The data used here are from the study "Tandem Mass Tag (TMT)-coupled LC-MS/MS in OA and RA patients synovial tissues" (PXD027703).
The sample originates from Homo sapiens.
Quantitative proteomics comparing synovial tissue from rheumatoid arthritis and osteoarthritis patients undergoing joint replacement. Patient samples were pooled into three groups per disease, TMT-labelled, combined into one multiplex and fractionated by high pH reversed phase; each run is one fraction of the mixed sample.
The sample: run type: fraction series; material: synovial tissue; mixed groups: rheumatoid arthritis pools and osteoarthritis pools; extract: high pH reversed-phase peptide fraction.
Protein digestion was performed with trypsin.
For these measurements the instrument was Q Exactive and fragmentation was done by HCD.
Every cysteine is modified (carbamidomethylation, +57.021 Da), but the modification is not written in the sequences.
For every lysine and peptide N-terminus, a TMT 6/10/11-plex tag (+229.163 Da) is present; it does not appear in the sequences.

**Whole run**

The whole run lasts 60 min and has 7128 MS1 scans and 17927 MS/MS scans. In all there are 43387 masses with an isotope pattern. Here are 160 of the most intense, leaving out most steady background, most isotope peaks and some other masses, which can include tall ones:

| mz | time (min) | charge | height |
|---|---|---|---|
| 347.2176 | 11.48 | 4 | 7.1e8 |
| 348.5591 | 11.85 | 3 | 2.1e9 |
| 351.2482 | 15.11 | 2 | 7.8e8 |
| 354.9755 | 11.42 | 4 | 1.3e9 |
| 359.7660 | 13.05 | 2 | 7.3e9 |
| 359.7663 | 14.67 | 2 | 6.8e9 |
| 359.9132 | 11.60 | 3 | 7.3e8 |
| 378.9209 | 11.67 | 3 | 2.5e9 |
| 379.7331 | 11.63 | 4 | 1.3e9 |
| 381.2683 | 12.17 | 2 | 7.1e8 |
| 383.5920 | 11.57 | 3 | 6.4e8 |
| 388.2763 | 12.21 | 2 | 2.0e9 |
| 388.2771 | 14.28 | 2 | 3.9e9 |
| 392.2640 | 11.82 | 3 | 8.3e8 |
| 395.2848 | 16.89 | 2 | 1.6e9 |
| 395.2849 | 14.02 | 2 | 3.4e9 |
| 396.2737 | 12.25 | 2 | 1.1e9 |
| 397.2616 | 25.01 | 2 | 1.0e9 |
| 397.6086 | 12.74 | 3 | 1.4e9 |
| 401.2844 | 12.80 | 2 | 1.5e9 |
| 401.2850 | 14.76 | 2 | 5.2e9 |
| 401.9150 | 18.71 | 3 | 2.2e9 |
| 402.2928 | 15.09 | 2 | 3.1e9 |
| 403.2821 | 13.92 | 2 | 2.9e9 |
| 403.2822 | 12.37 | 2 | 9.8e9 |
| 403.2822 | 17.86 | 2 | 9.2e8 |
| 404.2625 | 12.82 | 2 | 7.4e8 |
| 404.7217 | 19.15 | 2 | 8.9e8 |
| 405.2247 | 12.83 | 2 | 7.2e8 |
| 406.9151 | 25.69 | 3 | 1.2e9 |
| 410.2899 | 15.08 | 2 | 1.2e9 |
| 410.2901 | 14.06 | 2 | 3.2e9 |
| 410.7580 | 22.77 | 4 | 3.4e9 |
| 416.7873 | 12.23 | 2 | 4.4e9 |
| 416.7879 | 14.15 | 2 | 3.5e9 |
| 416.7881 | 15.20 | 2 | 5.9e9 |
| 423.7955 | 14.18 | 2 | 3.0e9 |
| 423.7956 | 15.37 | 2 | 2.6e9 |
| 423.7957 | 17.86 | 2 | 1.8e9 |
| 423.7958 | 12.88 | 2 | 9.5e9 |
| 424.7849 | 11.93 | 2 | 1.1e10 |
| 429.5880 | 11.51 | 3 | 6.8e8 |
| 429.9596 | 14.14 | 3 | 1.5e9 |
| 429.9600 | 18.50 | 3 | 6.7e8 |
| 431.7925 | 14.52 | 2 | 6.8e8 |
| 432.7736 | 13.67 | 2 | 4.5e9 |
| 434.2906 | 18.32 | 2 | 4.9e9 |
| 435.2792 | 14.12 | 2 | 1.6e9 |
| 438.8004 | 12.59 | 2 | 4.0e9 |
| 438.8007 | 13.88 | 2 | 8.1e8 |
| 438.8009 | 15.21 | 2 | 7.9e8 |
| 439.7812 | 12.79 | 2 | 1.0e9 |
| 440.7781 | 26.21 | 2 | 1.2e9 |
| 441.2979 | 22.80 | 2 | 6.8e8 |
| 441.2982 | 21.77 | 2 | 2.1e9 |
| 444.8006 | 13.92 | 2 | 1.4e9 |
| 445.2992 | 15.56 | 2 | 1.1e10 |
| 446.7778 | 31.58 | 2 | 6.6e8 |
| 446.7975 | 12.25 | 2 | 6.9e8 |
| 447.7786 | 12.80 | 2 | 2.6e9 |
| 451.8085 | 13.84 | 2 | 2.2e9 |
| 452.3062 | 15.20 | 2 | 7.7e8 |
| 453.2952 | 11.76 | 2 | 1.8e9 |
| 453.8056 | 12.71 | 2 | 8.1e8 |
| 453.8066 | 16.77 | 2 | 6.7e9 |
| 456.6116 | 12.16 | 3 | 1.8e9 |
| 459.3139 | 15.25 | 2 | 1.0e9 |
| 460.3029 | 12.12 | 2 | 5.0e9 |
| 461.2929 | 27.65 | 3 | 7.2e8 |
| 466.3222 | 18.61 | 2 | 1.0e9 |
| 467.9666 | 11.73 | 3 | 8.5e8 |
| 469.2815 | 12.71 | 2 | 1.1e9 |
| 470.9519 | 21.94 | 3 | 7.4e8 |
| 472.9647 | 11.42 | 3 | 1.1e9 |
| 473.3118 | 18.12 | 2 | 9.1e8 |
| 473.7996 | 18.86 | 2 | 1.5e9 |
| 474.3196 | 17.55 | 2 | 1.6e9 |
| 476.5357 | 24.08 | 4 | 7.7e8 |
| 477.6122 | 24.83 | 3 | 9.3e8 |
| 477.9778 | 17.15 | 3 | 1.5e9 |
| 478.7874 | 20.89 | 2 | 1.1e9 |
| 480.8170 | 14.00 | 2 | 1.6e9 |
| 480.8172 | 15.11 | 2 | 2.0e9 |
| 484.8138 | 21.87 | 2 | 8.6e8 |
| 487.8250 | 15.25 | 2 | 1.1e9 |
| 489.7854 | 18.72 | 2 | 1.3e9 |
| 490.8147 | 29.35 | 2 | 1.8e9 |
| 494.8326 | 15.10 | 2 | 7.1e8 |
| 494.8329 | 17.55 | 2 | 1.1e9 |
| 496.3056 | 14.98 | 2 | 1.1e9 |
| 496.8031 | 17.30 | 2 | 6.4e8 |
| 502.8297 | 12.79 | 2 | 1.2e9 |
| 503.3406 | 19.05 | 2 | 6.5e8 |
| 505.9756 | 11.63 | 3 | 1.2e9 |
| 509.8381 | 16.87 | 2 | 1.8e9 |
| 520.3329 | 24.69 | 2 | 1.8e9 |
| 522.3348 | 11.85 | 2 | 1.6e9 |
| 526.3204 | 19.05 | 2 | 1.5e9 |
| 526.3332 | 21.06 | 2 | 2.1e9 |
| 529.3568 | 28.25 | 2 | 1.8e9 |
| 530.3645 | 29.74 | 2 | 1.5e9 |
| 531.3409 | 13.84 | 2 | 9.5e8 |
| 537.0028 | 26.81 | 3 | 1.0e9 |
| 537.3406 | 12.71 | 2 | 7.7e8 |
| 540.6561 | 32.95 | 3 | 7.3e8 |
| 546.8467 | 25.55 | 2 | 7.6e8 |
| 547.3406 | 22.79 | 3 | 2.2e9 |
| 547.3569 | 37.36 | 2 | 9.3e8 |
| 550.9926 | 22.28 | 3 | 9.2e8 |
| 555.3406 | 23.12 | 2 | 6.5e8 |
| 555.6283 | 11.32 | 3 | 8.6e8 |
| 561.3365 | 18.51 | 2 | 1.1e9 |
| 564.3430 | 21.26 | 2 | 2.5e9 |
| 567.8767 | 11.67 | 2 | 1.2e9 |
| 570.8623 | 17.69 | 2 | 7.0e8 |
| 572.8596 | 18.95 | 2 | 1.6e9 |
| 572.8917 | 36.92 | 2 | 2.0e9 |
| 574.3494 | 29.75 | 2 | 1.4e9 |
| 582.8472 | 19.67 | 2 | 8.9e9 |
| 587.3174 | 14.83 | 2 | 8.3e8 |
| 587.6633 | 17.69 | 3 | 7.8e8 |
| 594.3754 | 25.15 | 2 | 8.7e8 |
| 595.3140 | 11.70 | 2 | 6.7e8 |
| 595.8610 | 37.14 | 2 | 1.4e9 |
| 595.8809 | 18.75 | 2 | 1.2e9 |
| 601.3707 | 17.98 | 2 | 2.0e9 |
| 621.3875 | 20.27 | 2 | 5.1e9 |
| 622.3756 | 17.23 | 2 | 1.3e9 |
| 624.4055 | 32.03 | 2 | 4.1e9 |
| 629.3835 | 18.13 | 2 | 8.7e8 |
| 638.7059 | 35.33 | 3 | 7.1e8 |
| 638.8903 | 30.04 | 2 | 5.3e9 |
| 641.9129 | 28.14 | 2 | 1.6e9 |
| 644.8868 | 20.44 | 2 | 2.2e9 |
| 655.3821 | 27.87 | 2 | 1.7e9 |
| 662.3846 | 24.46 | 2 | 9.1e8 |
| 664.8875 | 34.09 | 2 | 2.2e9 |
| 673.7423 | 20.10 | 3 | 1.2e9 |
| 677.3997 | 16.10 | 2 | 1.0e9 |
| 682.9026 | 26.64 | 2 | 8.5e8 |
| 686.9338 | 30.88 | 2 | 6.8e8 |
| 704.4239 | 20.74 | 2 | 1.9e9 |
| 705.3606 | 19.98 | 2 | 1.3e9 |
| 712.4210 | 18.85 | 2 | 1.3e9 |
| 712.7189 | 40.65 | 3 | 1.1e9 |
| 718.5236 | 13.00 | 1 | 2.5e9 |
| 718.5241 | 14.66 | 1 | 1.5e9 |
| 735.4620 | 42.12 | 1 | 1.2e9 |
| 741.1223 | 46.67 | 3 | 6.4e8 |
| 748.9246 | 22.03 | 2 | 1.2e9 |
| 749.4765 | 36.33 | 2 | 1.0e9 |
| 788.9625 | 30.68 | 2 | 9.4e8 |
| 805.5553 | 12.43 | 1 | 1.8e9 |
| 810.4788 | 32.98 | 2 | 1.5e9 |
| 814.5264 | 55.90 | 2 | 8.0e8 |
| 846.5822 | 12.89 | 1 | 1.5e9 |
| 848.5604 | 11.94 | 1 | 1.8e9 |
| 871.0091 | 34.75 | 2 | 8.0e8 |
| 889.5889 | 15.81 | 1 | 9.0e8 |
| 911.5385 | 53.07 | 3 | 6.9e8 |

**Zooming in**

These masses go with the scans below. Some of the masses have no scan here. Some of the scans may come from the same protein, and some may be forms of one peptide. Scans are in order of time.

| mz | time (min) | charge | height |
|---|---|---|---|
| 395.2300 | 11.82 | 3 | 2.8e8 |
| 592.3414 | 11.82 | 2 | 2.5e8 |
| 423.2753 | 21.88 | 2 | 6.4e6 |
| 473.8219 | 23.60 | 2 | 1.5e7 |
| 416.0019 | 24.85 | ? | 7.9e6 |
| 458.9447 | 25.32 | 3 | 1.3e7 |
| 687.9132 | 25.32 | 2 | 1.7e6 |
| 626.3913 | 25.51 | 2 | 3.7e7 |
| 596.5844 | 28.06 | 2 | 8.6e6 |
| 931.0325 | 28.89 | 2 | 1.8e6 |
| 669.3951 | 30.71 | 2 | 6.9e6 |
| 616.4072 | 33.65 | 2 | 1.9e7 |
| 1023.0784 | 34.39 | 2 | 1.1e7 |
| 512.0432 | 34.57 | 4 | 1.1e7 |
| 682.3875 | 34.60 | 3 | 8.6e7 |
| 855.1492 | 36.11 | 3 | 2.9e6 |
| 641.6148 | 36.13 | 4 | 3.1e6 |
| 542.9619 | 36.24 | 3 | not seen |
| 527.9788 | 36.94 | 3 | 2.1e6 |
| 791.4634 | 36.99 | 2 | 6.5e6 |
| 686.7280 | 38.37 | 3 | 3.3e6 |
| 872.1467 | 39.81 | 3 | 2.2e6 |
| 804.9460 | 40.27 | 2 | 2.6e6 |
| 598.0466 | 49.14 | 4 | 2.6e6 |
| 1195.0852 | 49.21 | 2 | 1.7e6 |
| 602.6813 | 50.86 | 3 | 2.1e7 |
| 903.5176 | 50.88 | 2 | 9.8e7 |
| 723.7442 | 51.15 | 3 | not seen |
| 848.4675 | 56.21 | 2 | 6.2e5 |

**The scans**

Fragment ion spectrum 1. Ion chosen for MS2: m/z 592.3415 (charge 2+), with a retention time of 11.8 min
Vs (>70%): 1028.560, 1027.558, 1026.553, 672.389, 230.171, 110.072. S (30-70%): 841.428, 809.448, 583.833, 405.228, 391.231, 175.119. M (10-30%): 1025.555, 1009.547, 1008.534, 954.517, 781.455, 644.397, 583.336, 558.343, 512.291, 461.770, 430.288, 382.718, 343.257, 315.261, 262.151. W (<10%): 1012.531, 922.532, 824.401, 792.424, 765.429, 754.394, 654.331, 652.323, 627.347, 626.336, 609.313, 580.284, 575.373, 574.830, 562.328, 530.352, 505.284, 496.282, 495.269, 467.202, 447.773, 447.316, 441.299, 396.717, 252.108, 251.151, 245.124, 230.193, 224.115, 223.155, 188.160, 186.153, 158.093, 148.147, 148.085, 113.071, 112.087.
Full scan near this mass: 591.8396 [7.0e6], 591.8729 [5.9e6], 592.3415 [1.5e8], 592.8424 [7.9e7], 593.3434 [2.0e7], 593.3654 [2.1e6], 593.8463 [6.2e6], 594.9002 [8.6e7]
Peak annotations: imm(H) (110.072), imm(R-NH3) (112.087), y(1)-NH3 (158.093), y(1) (175.119), internal HI-CO (223.155), internal NH-CO (224.115), intact tag (230.171), y(2)-NH3 (245.124), internal HI (251.151), internal NH (252.108), y(2) (262.151), a(1) (315.261), b(1) (343.257), b(5)-NH3++ (396.717), b(5)++ (405.228), b(2) (430.288), b(6)++ (461.770), internal SQNH (467.202), y(4)-NH3 (495.269), b(7)-H2O++ (496.282), b(7)++ (505.284), y(4) (512.291), a(3) (530.352), b(3) (558.343), prec-H2O++ (583.336), prec-NH3++ (583.833), y(5)-NH3 (609.313), y(5) (626.336), a(4) (644.397), b(4) (672.389), y(6) (754.394), a(5) (781.455), b(5)-NH3 (792.424), b(5) (809.448), y(7)-NH3 (824.401), y(7) (841.428), b(6) (922.532)
Leading candidate: LSQNHISR 99%
From: Prolargin (PRELP, P51888)

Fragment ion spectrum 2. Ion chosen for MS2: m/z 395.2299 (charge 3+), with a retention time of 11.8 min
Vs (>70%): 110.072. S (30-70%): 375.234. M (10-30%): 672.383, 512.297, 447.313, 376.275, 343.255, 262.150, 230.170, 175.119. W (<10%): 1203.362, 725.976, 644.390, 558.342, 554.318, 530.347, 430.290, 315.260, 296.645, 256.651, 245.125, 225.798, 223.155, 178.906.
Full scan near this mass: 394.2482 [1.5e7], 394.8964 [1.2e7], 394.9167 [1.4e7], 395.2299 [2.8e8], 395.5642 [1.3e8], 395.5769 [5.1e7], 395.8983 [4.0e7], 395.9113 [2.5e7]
Same neutral mass as scan 1, in a different charge state and at about the same time. The peaks in common include that scan's b(1), b(2), b(3), b(4), y(1), y(2) and y(4).
Peak annotations: imm(H) (110.072), y(1) (175.119), intact tag (230.170), y(2)-NH3 (245.125), y(4)++ (256.651), y(2) (262.150), a(1) (315.260), b(1) (343.255), y(3) (375.234), b(2) (430.290), y(4) (512.297), a(3) (530.347), b(3) (558.342), a(4) (644.390), b(4) (672.383)
Leading candidate: LSQNHISR 99%
From: Prolargin (PRELP, P51888)

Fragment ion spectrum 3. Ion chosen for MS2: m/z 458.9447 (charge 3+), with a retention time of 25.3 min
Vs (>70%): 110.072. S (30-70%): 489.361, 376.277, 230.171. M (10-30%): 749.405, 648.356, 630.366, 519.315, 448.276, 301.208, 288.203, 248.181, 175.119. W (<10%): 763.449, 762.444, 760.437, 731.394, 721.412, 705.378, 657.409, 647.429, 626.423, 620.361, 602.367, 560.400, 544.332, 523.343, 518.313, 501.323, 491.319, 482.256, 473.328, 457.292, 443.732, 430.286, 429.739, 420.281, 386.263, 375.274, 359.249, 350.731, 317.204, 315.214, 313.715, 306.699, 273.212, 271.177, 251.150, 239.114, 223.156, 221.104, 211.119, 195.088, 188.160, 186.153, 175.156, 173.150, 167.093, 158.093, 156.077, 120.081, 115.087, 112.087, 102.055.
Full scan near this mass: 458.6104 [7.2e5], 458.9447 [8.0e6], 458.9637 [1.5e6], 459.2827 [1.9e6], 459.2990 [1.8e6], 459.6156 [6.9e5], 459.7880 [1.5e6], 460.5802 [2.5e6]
Peak annotations: imm(E) (102.055), imm(H) (110.072), imm(F) (120.081), internal TH-CO (211.119), internal TH-H2O (221.104), internal HI-CO (223.156), intact tag (230.171), internal TH (239.114), internal HI (251.150), a(1) (273.212), b(1) (301.208), y(3)++ (313.715), y(1)-NH3 (359.249), y(1) (376.277), a(2) (420.281), b(6)++ (443.732), b(2) (448.276), y(2) (489.361), a(3) (491.319), b(3) (519.315), a(4) (620.361), y(3) (626.423), b(4) (648.356), a(5) (721.412), b(5)-H2O (731.394), b(5) (749.405)
Leading candidate: AFAETHIK 99%
From: Leucine-rich PPR motif-containing protein, mitochondrial (LRPPRC, P42704)

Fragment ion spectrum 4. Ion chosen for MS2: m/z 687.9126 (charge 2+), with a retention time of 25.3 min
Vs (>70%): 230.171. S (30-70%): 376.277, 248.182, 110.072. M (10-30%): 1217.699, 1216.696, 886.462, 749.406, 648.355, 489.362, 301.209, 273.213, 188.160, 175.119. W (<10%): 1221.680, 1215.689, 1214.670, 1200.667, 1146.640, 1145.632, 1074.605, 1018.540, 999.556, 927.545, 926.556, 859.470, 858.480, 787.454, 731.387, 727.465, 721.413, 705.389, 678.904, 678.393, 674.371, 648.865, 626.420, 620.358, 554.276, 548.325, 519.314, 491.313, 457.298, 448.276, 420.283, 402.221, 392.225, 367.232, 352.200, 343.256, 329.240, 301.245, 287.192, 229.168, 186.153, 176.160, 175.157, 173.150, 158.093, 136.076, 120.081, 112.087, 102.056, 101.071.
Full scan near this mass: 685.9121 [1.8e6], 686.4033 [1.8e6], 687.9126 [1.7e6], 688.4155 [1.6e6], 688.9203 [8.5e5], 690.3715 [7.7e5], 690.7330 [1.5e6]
Same neutral mass as scan 3, in a different charge state and at about the same time. Shared peaks include that scan's b(1), b(2), b(3), b(4), b(5), y(1), y(2) and y(3).
Peak annotations: imm(E) (102.056), imm(H) (110.072), imm(F) (120.081), intact tag (230.171), a(1) (273.213), b(1) (301.209), internal THI (352.200), y(1) (376.277), a(2) (420.283), b(2) (448.276), y(2) (489.362), a(3) (491.313), b(3) (519.314), a(4) (620.358), y(3) (626.420), b(4) (648.355), prec-H2O++ (678.904), a(5) (721.413), y(4) (727.465), b(5)-H2O (731.387), b(5) (749.406), b(6) (886.462), y(6) (927.545), b(7) (999.556), y(7) (1074.605)
Leading candidate: AFAETHIK 99%
From: Leucine-rich PPR motif-containing protein, mitochondrial (LRPPRC, P42704)

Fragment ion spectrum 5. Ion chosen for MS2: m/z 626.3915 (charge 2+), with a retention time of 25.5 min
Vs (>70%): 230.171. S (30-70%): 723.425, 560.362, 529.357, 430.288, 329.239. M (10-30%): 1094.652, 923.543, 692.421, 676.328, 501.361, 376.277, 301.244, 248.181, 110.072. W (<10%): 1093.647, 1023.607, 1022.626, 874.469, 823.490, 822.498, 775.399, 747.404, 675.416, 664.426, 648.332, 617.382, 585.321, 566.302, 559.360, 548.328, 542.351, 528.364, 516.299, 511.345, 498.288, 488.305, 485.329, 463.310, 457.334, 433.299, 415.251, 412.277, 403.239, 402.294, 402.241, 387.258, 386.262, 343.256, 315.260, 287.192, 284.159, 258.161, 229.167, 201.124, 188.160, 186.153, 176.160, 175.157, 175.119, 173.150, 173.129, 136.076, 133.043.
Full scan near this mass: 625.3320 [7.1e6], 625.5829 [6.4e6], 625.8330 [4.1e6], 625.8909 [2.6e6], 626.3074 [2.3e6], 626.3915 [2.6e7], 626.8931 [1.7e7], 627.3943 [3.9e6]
Peak annotations: imm(Y) (136.076), internal TV-CO (173.129), internal TV (201.124), intact tag (230.171), a(1) (301.244), b(1) (329.239), y(1) (376.277), a(2) (402.294), y(5)-NH3++ (403.239), b(2)-H2O (412.277), b(2) (430.288), y(2) (463.310), a(3) (501.361), b(3)-H2O (511.345), b(3) (529.357), y(3)-H2O (542.351), y(3) (560.362), prec-H2O++ (617.382), a(4) (664.426), b(4) (692.421), y(4) (723.425), y(5) (822.498), y(6) (923.543)
Leading candidate: VTVYPSK 99%
From: HLA class II histocompatibility antigen, DRB1 beta chain (HLA-DRB1, P01911) (or a close relative)

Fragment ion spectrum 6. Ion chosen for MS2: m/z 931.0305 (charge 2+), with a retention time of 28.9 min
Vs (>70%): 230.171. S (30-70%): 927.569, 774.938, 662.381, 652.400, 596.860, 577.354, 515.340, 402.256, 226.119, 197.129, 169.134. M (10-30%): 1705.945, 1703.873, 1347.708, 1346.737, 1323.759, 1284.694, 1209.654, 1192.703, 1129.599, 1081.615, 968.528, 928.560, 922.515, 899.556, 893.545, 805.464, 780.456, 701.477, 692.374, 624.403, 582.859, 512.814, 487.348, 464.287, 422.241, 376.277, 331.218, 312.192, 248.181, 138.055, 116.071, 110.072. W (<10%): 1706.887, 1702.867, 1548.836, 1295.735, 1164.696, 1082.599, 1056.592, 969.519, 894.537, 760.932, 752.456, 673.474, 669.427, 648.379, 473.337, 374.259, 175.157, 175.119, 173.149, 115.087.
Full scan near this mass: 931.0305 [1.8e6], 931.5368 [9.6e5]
Peak annotations: imm(H) (110.072), intact tag (230.171), b(1) (331.218), a(2) (374.259), y(1) (376.277), b(2) (402.256), a(3) (487.348), b(3) (515.340), y(3) (577.354), a(4) (624.403), b(4) (652.400), y(4) (692.374), b(5) (780.456), y(5) (805.464), b(6) (893.545), prec-NH3++ (922.515), y(6) (968.528), b(7) (1056.592), y(7) (1081.615), y(8) (1209.654), b(9) (1284.694), y(9) (1346.737)
Leading candidate: TAIHQLYLDSNK 99%
From: Prolargin (PRELP, P51888)

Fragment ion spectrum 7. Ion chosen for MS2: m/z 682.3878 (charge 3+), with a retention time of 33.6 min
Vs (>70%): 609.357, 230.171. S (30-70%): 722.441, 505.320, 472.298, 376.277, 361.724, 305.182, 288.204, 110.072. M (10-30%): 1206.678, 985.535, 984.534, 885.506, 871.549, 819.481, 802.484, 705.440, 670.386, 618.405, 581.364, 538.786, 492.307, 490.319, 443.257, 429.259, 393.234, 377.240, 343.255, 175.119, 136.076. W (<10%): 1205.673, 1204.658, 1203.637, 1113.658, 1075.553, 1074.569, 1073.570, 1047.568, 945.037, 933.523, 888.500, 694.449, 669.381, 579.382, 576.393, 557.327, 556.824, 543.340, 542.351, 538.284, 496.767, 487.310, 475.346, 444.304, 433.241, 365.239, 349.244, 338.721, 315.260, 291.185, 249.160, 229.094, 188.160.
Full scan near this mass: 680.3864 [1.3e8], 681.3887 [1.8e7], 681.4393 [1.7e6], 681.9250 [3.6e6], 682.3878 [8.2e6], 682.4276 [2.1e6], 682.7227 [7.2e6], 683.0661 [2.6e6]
Peak annotations: imm(H) (110.072), imm(Y) (136.076), internal NN (229.094), intact tag (230.171), b(3)++ (305.182), a(1) (315.260), b(1) (343.255), b(4)++ (361.724), y(1) (376.277), b(5)++ (443.257), a(2) (444.304), b(2) (472.298), y(2)-H2O (487.310), y(2) (505.320), b(7)++ (556.824), a(3) (581.364), b(3) (609.357), y(3) (618.405), a(4) (694.449), y(4) (705.440), b(4) (722.441), y(5) (819.481), b(5) (885.506), y(6) (933.523), y(7) (1047.568)
Leading candidate: LEHLYLNNNSIEK 99%
From: Prolargin (PRELP, P51888)

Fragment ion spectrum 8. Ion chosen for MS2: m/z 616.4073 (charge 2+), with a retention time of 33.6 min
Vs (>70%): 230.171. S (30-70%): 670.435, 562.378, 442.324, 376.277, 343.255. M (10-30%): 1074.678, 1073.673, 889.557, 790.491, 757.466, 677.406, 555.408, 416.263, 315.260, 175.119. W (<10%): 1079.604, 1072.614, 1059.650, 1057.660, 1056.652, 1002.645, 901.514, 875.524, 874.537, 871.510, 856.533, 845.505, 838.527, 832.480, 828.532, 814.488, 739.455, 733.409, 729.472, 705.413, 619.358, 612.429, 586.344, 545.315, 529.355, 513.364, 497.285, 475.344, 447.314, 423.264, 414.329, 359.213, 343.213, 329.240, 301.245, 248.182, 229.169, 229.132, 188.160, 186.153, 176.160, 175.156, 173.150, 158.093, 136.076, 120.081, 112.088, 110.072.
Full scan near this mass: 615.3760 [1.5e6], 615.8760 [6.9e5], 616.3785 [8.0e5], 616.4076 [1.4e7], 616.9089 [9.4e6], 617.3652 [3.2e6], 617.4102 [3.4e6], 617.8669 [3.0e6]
Peak annotations: intact tag (230.171), a(1) (315.260), b(1) (343.255), y(1) (376.277), a(2) (414.329), b(2) (442.324), y(2) (475.344), b(3) (555.408), y(3) (562.378), b(4) (670.435), y(4) (677.406), a(5) (729.472), b(5)-H2O (739.455), b(5) (757.466), y(5) (790.491), b(6)-H2O (838.527), b(6) (856.533), y(6) (889.557)
Leading candidate: LVLDSVK 99%
From: Tubulin-specific chaperone A (TBCA, O75347)
Likely also present: VLSIGDGIAR [z=2] - y(1) (175.119), y(4) (416.263), b(3) (529.355), b(6) (814.488), b(7) (871.510), y(9) (901.514)

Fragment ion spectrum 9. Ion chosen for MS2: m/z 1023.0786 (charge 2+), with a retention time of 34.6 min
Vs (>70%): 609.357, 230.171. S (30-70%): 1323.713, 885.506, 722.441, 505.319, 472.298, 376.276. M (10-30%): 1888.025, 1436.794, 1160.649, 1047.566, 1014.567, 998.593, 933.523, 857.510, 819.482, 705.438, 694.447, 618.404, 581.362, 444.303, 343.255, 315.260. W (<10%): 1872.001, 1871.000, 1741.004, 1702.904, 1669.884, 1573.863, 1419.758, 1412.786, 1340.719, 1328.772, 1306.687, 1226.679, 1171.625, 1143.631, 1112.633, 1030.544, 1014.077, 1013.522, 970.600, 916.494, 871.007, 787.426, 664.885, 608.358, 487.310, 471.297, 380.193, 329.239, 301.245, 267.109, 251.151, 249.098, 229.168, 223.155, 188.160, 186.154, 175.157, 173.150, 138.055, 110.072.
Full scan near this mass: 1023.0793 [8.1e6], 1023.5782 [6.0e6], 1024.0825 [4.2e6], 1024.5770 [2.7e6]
Same neutral mass as scan 7, in a different charge state. Shared peaks include that scan's b(5), y(1), y(2), y(3), y(4), y(5), y(6) and y(7).
Peak annotations: imm(H) (110.072), internal HL-CO (223.155), intact tag (230.171), internal EH-H2O (249.098), internal HL (251.151), internal EH (267.109), a(1) (315.260), b(1) (343.255), y(1) (376.276), internal EHL (380.193), a(2) (444.303), b(2) (472.298), y(2)-H2O (487.310), y(2) (505.319), a(3) (581.362), b(3) (609.357), y(3) (618.404), a(4) (694.447), y(4) (705.438), b(4) (722.441), y(11)++ (787.426), y(5) (819.482), a(5) (857.510), b(5) (885.506), y(6)-NH3 (916.494), y(6) (933.523), a(6) (970.600), b(6) (998.593), prec-H2O++ (1014.077), prec-NH3++ (1014.567), y(7)-NH3 (1030.544), y(7) (1047.566), b(7) (1112.633), y(8)-NH3 (1143.631), y(8) (1160.649), b(8) (1226.679), y(9)-NH3 (1306.687), y(9) (1323.713), b(9) (1340.719), y(10) (1436.794), y(11) (1573.863), b(12) (1669.884), y(12) (1702.904)
Leading candidate: LEHLYLNNNSIEK 99%
From: Prolargin (PRELP, P51888)

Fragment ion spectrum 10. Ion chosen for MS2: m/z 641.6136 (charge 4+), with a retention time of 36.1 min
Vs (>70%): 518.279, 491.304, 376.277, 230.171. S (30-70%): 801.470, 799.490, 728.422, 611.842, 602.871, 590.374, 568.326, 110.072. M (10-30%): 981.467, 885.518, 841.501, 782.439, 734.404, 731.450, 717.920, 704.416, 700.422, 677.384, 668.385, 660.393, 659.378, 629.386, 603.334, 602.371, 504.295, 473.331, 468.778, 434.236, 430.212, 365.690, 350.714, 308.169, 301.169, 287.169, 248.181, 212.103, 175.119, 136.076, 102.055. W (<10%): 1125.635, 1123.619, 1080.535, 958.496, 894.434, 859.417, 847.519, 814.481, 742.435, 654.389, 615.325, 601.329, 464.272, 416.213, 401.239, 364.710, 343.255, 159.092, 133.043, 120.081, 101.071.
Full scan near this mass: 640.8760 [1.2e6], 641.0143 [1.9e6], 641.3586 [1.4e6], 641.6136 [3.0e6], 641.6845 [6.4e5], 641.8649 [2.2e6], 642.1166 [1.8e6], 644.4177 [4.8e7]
Peak annotations: imm(Q) (101.071), imm(E) (102.055), imm(H) (110.072), internal PN (212.103), intact tag (230.171), y(1) (376.277), y(5)++ (401.239), b(8)++ (468.778), y(2) (491.304), b(9)++ (504.295), b(10)++ (568.326), y(3) (590.374), b(11)-NH3++ (603.334), b(11)++ (611.842), b(5) (629.386), b(12)-H2O++ (659.378), b(12)++ (668.385), y(4) (704.416), b(13)++ (717.920), b(14)++ (782.439), b(7) (799.490), y(5) (801.470)
Leading candidate: GSLAAVAHAQSLVEAQPNVDK 95%
From: 2-oxoglutarate dehydrogenase complex component E1 (OGDH, Q02218)

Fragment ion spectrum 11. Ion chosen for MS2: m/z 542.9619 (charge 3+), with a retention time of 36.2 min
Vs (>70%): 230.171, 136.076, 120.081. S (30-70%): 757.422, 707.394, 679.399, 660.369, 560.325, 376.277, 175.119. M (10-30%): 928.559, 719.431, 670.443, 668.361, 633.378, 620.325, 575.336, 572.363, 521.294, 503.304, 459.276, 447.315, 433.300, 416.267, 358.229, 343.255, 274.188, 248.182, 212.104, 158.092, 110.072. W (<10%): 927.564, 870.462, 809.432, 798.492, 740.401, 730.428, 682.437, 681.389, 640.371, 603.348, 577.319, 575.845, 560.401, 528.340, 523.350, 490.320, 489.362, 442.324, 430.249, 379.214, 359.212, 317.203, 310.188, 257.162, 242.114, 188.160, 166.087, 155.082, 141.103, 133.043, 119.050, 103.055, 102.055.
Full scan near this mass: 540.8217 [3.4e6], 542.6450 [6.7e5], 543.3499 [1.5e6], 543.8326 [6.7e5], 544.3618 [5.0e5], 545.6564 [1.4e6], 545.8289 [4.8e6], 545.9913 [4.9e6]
Peak annotations: imm(E) (102.055), imm(F) (120.081), imm(Y) (136.076), internal PG (155.082), y(1)-NH3 (158.092), y(1) (175.119), intact tag (230.171), internal PGS (242.114), y(2)-NH3 (257.162), y(2) (274.188), b(1) (317.203), y(7)++ (379.214), b(2) (416.267), b(3) (503.304), b(4) (560.325), y(5) (603.348), y(6) (660.369), a(5) (679.399), b(5) (707.394), y(7)-NH3 (740.401), y(7) (757.422), b(6) (870.462)
Leading candidate: SVSGFYPGSIEVR 99%
From: HLA class II histocompatibility antigen, DRB1 beta chain (HLA-DRB1, P01911) (or a close relative)

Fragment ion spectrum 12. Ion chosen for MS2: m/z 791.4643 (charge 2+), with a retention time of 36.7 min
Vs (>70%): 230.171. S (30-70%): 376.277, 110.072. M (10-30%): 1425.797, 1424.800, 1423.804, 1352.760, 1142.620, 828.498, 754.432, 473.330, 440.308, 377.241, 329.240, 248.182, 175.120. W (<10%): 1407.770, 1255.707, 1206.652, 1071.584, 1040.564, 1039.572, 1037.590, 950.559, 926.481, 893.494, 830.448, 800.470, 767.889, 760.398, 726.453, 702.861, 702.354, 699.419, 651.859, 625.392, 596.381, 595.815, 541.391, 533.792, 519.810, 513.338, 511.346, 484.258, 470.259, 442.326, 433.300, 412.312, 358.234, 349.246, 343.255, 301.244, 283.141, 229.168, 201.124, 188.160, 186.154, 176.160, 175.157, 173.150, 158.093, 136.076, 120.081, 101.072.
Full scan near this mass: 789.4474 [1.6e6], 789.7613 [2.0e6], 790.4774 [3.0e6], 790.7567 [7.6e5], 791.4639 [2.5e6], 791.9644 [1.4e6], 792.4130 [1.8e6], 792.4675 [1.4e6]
Peak annotations: y(1)-NH3 (158.093), y(1) (175.120), intact tag (230.171), a(2) (412.312), b(2) (440.308), b(3) (511.346), b(5) (625.392), b(6) (754.432), y(8) (828.498), b(8) (950.559), b(9) (1037.590), y(11) (1071.584), y(12) (1142.620), y(13) (1255.707)
Leading candidate: PLAGGEPVSLGSLR 99%
From: Glutathione peroxidase 1 (GPX1, P07203)

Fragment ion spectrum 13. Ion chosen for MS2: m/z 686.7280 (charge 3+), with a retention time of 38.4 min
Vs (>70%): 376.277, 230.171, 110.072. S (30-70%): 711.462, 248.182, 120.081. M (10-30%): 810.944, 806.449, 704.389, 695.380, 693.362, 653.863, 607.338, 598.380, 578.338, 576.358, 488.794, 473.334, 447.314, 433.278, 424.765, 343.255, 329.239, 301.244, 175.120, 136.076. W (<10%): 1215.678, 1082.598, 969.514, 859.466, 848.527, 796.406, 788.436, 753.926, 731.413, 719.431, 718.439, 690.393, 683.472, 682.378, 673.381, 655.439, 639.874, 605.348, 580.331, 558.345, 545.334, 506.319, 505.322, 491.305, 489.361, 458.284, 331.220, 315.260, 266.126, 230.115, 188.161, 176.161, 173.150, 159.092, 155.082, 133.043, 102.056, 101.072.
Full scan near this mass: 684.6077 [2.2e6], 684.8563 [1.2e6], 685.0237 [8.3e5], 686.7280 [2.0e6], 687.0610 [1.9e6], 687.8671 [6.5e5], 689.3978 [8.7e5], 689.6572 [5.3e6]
Peak annotations: imm(Q) (101.072), imm(H) (110.072), imm(Y) (136.076), intact tag (230.171), internal HQ (266.126), a(1) (301.244), b(1) (329.239), y(1) (376.277), b(6)++ (424.765), b(7)++ (488.794), y(2) (491.305), b(8)++ (545.334), y(3) (578.338), b(4) (598.380), a(5) (683.472), y(4) (693.362), b(5) (711.462), y(5)-H2O (788.436), y(5) (806.449), b(6) (848.527), y(6) (969.514), y(7) (1082.598)
Leading candidate: VPTAIHQLYLDSN(deam)K 99%
From: Prolargin (PRELP, P51888)

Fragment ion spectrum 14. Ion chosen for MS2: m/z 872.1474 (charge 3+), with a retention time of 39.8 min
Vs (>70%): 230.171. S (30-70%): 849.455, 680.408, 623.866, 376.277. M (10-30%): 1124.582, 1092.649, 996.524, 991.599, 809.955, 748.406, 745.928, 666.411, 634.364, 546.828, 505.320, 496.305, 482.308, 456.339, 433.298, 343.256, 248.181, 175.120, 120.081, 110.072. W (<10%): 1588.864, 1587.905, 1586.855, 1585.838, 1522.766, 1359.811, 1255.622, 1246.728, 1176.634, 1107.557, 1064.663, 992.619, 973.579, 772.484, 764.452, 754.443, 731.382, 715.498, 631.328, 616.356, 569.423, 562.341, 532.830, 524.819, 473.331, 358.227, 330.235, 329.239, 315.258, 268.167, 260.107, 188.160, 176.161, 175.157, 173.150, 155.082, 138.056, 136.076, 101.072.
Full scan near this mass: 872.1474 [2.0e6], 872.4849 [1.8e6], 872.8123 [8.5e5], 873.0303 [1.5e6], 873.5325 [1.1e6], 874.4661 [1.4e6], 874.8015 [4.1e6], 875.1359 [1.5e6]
Peak annotations: imm(Q) (101.072), imm(F) (120.081), internal PG (155.082), intact tag (230.171), internal MQ (260.107), internal PGI (268.167), a(1) (330.235), b(1) (358.227), y(1) (376.277), b(4)++ (496.305), y(2) (505.320), b(5)++ (546.828), y(3)-H2O (616.356), b(7)++ (623.866), y(3) (634.364), b(8)++ (680.408), y(4)-NH3 (731.382), b(9)++ (745.928), y(4) (748.406), b(10)++ (809.955), y(5) (849.455), b(4) (991.599), y(6) (996.524), b(5) (1092.649), y(7)-NH3 (1107.557), y(7) (1124.582), b(7) (1246.728), y(8) (1255.622), b(8) (1359.811)
Leading candidate: QKFETPGIMQFTNEEK 99%
From: 2-oxoglutarate dehydrogenase complex component E1 (OGDH, Q02218)
Likely also present: LLLSSETPIEGK [z=2] - y(2) (433.298), b(2) (456.339), y(3) (562.341), b(3) (569.423), y(5) (772.484), b(7) (973.579), y(9) (1176.634)

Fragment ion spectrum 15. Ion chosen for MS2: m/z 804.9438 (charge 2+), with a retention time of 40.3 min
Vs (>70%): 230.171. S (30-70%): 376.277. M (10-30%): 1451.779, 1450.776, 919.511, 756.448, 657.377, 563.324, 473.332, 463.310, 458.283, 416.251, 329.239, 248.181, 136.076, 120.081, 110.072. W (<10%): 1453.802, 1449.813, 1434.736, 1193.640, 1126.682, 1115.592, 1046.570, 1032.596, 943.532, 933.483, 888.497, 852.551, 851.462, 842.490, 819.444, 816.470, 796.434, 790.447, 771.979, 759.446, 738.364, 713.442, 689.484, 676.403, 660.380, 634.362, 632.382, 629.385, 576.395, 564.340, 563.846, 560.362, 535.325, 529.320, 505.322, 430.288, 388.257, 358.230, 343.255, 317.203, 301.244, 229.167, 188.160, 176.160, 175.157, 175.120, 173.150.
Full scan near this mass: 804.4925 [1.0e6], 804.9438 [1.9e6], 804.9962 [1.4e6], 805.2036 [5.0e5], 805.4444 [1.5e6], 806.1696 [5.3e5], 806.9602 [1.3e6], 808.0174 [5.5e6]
Peak annotations: imm(F) (120.081), intact tag (230.171), y(1) (376.277), a(1) (388.257), b(1) (416.251), y(2) (505.322), a(2) (535.325), b(2) (563.324), y(3) (634.362), b(3) (676.403), b(4) (790.447), prec-NH3++ (796.434), y(5) (819.444), y(6) (933.483), y(7) (1046.570), y(8) (1193.640)
Leading candidate: WFLNGQEEK 99%
From: HLA class II histocompatibility antigen, DRB1 beta chain (HLA-DRB1, P01911)

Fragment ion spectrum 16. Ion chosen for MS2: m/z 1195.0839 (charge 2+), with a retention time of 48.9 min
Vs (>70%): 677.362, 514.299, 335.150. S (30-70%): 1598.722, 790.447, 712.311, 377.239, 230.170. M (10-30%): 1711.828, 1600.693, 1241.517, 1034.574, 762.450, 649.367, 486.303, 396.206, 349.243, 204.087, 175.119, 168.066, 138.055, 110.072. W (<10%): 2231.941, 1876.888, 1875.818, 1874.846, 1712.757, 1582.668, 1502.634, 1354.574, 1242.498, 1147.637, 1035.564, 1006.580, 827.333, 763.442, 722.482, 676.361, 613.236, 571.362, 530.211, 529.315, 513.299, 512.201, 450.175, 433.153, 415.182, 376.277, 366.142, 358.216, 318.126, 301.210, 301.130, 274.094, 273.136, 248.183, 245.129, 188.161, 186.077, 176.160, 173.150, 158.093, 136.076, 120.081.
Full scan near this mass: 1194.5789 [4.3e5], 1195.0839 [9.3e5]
Peak annotations: imm(H) (110.072), imm(F) (120.081), imm(Y) (136.076), y(1)-NH3 (158.093), y(1) (175.119), intact tag (230.170), internal PF (245.129), internal HY-CO (273.136), internal HY (301.130), y(2)-NH3 (318.126), y(2) (335.150), a(1) (349.243), internal LPF (358.216), b(1) (377.239), internal PSTE (415.182), y(3)-NH3 (433.153), y(3) (450.175), a(2) (486.303), b(2) (514.299), internal PSTED (530.211), y(4) (613.236), a(3) (649.367), b(3) (677.362), y(5) (712.311), a(4) (762.450), b(4) (790.447), y(6) (827.333), a(6) (1006.580), b(6) (1034.574), b(7) (1147.637), y(10) (1241.517), y(11) (1354.574), y(13) (1598.722), y(14) (1711.828), y(15) (1874.846)
Leading candidate: FHYLPFLPSTEDVYDCR selected as M+1 99%
From: HLA class II histocompatibility antigen, DR alpha chain (HLA-DRA, P01903)

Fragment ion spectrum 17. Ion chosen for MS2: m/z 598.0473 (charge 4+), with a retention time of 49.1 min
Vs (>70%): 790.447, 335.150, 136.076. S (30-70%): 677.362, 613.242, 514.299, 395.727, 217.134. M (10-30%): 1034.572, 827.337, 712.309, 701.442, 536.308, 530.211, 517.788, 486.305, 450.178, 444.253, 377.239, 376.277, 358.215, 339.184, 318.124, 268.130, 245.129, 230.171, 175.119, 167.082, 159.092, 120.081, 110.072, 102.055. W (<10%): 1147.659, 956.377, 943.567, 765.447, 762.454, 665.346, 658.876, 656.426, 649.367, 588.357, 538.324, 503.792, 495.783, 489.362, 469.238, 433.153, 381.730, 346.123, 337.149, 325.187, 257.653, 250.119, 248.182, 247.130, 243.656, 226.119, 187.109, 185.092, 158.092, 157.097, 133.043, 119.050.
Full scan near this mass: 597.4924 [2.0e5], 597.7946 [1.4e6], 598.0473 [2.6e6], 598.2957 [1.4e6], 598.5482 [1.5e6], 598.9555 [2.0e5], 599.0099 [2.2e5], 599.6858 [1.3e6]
Peak annotations: imm(E) (102.055), imm(H) (110.072), imm(F) (120.081), imm(C(cam)) (133.043), imm(Y) (136.076), internal PS-CO (157.097), y(1)-NH3 (158.092), internal PS-H2O (167.082), y(1) (175.119), internal PS (185.092), internal PF-CO (217.134), intact tag (230.171), internal PF (245.129), b(2)++ (257.653), y(2)-NH3 (318.124), y(2) (335.150), b(3)++ (339.184), internal TED (346.123), internal LPF (358.215), b(1) (377.239), b(4)++ (395.727), y(3)-NH3 (433.153), b(5)++ (444.253), y(3) (450.178), a(2) (486.305), b(2) (514.299), b(6)++ (517.788), internal PSTED (530.211), y(4) (613.242), a(3) (649.367), b(3) (677.362), y(5) (712.309), a(4) (762.454), b(4) (790.447), y(6) (827.337), y(7) (956.377), b(6) (1034.572), b(7) (1147.659)
Leading candidate: FHYLPFLPSTEDVYDCR selected as M+1 99%
From: HLA class II histocompatibility antigen, DR alpha chain (HLA-DRA, P01903)

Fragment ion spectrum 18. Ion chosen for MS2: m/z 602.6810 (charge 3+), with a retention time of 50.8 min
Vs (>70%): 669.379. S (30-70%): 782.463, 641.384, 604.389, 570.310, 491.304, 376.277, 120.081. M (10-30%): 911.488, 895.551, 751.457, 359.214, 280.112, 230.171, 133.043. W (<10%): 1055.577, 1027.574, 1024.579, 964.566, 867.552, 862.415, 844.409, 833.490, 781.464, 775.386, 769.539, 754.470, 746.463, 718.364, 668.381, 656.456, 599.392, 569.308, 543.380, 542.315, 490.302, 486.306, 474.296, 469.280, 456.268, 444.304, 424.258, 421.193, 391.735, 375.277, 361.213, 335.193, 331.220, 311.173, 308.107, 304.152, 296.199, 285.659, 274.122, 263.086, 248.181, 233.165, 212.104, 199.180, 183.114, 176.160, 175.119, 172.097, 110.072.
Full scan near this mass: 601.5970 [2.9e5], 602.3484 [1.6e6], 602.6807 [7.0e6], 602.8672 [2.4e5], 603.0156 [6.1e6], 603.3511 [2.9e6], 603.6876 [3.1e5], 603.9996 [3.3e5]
Peak annotations: imm(F) (120.081), imm(C(cam)) (133.043), internal PN (212.104), intact tag (230.171), internal IC (274.122), internal CF-CO (280.112), internal CF (308.107), internal PNV (311.173), a(1) (331.220), b(1) (359.214), y(1) (376.277), internal ICF (421.193), internal PNVL (424.258), b(2) (456.268), y(2) (491.304), a(3) (542.315), b(3) (570.310), y(3) (604.389), a(4) (641.384), b(4) (669.379), y(4) (751.457), a(5) (754.470), b(5) (782.463), a(6) (867.552), b(6) (895.551), y(5) (911.488), y(6) (1024.579), b(7) (1055.577)
Leading candidate: EPNVLICFIDK 99%
From: HLA class II histocompatibility antigen, DR alpha chain (HLA-DRA, P01903)

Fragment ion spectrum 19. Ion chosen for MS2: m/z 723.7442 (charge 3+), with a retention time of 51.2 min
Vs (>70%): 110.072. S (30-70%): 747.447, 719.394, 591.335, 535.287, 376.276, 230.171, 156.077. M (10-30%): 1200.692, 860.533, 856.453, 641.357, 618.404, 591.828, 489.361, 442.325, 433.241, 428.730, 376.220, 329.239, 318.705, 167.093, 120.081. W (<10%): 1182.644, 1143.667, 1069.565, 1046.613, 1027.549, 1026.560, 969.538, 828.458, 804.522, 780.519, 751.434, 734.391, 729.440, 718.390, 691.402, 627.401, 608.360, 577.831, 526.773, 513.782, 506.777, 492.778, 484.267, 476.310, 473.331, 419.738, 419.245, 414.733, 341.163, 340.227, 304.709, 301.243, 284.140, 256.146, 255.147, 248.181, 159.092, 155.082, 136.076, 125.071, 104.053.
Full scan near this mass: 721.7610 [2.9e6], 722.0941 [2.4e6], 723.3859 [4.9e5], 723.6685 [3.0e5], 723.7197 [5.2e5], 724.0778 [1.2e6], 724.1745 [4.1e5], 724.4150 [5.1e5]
Peak annotations: imm(H) (110.072), imm(F) (120.081), internal GP (155.082), imm(W) (159.092), intact tag (230.171), internal PW-CO (256.146), internal PW (284.140), a(1) (301.243), b(1) (329.239), internal GPW (341.163), y(1) (376.276), b(5)++ (428.730), b(2) (476.310), y(2) (489.361), b(7)++ (513.782), b(3) (591.335), y(3) (618.404), a(4) (691.402), b(4) (719.394), y(4)-H2O (729.440), y(4) (747.447), a(5) (828.458), b(5) (856.453), y(5) (860.533), b(6) (969.538), b(7) (1026.560), y(6) (1046.613), y(7) (1143.667), y(8) (1200.692)
Leading candidate: VFDQHLGPWLEELK 99%
From: 3 beta-hydroxysteroid dehydrogenase type 7 (HSD3B7, Q9H2F3)

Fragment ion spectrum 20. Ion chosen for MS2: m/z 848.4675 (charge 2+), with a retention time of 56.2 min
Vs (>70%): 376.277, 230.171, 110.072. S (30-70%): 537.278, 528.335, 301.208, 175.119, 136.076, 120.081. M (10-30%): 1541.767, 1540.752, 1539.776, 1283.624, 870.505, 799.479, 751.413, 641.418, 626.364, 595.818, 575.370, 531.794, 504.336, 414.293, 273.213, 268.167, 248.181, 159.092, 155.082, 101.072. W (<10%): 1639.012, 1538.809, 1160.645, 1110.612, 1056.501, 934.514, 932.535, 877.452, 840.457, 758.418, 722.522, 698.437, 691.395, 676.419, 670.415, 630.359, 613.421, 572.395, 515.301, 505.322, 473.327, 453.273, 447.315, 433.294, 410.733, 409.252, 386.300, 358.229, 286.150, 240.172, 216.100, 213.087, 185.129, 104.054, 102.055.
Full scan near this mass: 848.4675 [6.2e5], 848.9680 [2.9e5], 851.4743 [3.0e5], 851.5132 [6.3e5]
Peak annotations: none
Leading candidate: no confident match

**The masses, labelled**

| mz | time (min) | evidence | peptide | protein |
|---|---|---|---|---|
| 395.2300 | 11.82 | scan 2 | LSQNHISR | PRELP |
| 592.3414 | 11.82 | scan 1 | LSQNHISR | PRELP |
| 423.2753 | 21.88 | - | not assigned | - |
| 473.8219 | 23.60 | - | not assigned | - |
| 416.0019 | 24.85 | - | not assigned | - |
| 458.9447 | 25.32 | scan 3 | AFAETHIK | LRPPRC |
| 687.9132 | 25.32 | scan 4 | AFAETHIK | LRPPRC |
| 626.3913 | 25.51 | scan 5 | VTVYPSK | HLA-DRB1 (or a close relative) |
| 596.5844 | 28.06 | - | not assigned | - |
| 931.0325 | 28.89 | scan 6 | TAIHQLYLDSNK | PRELP |
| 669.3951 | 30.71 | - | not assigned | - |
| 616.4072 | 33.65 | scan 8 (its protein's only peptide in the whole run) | LVLDSVK | TBCA (rests on one peptide) |
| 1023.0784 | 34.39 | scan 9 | LEHLYLNNNSIEK | PRELP |
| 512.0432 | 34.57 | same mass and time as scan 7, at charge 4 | LEHLYLNNNSIEK | PRELP |
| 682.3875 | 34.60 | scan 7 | LEHLYLNNNSIEK | PRELP |
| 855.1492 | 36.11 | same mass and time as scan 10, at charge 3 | GSLAAVAHAQSLVEAQPNVDK | OGDH |
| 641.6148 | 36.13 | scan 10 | GSLAAVAHAQSLVEAQPNVDK | OGDH |
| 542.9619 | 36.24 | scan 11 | SVSGFYPGSIEVR | HLA-DRB1 (or a close relative) |
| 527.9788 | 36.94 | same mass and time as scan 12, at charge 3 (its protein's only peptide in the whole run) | PLAGGEPVSLGSLR | GPX1 (rests on one peptide) |
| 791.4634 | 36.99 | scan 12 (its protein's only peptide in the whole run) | PLAGGEPVSLGSLR | GPX1 (rests on one peptide) |
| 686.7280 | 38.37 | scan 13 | VPTAIHQLYLDSN(deam)K | PRELP |
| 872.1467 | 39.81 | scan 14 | QKFETPGIMQFTNEEK | OGDH |
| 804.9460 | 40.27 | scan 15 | WFLNGQEEK | HLA-DRB1 |
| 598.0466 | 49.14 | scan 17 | FHYLPFLPSTEDVYDCR selected as M+1 | HLA-DRA |
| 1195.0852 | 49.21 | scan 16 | FHYLPFLPSTEDVYDCR selected as M+1 | HLA-DRA |
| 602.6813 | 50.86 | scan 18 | EPNVLICFIDK | HLA-DRA |
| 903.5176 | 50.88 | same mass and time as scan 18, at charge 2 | EPNVLICFIDK | HLA-DRA |
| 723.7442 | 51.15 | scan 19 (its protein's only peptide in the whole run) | VFDQHLGPWLEELK | HSD3B7 (rests on one peptide) |
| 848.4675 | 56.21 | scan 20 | not assigned | - |

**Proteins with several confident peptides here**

- Scans 1, 2, 6, 7, 9 and 13: 4 peptides of Prolargin (PRELP, P51888). These scans cover residues 178-185, 240-253 and 313-325 of its 382 residues.
- Scans 5, 11 and 15: 3 peptides of HLA class II histocompatibility antigen, DRB1 beta chain (HLA-DRB1, P01911). These scans cover residues 128-134 and 147-168 of its 266 residues. 2 of the peptides could also come from a close relative.
- Scans 10 and 14: 2 peptides of 2-oxoglutarate dehydrogenase complex component E1 (OGDH, Q02218). These scans cover residues 102-122 and 236-251 of its 1023 residues.
- Scans 16, 17 and 18: 2 peptides of HLA class II histocompatibility antigen, DR alpha chain (HLA-DRA, P01903). These scans cover residues 126-136 and 173-189 of its 254 residues.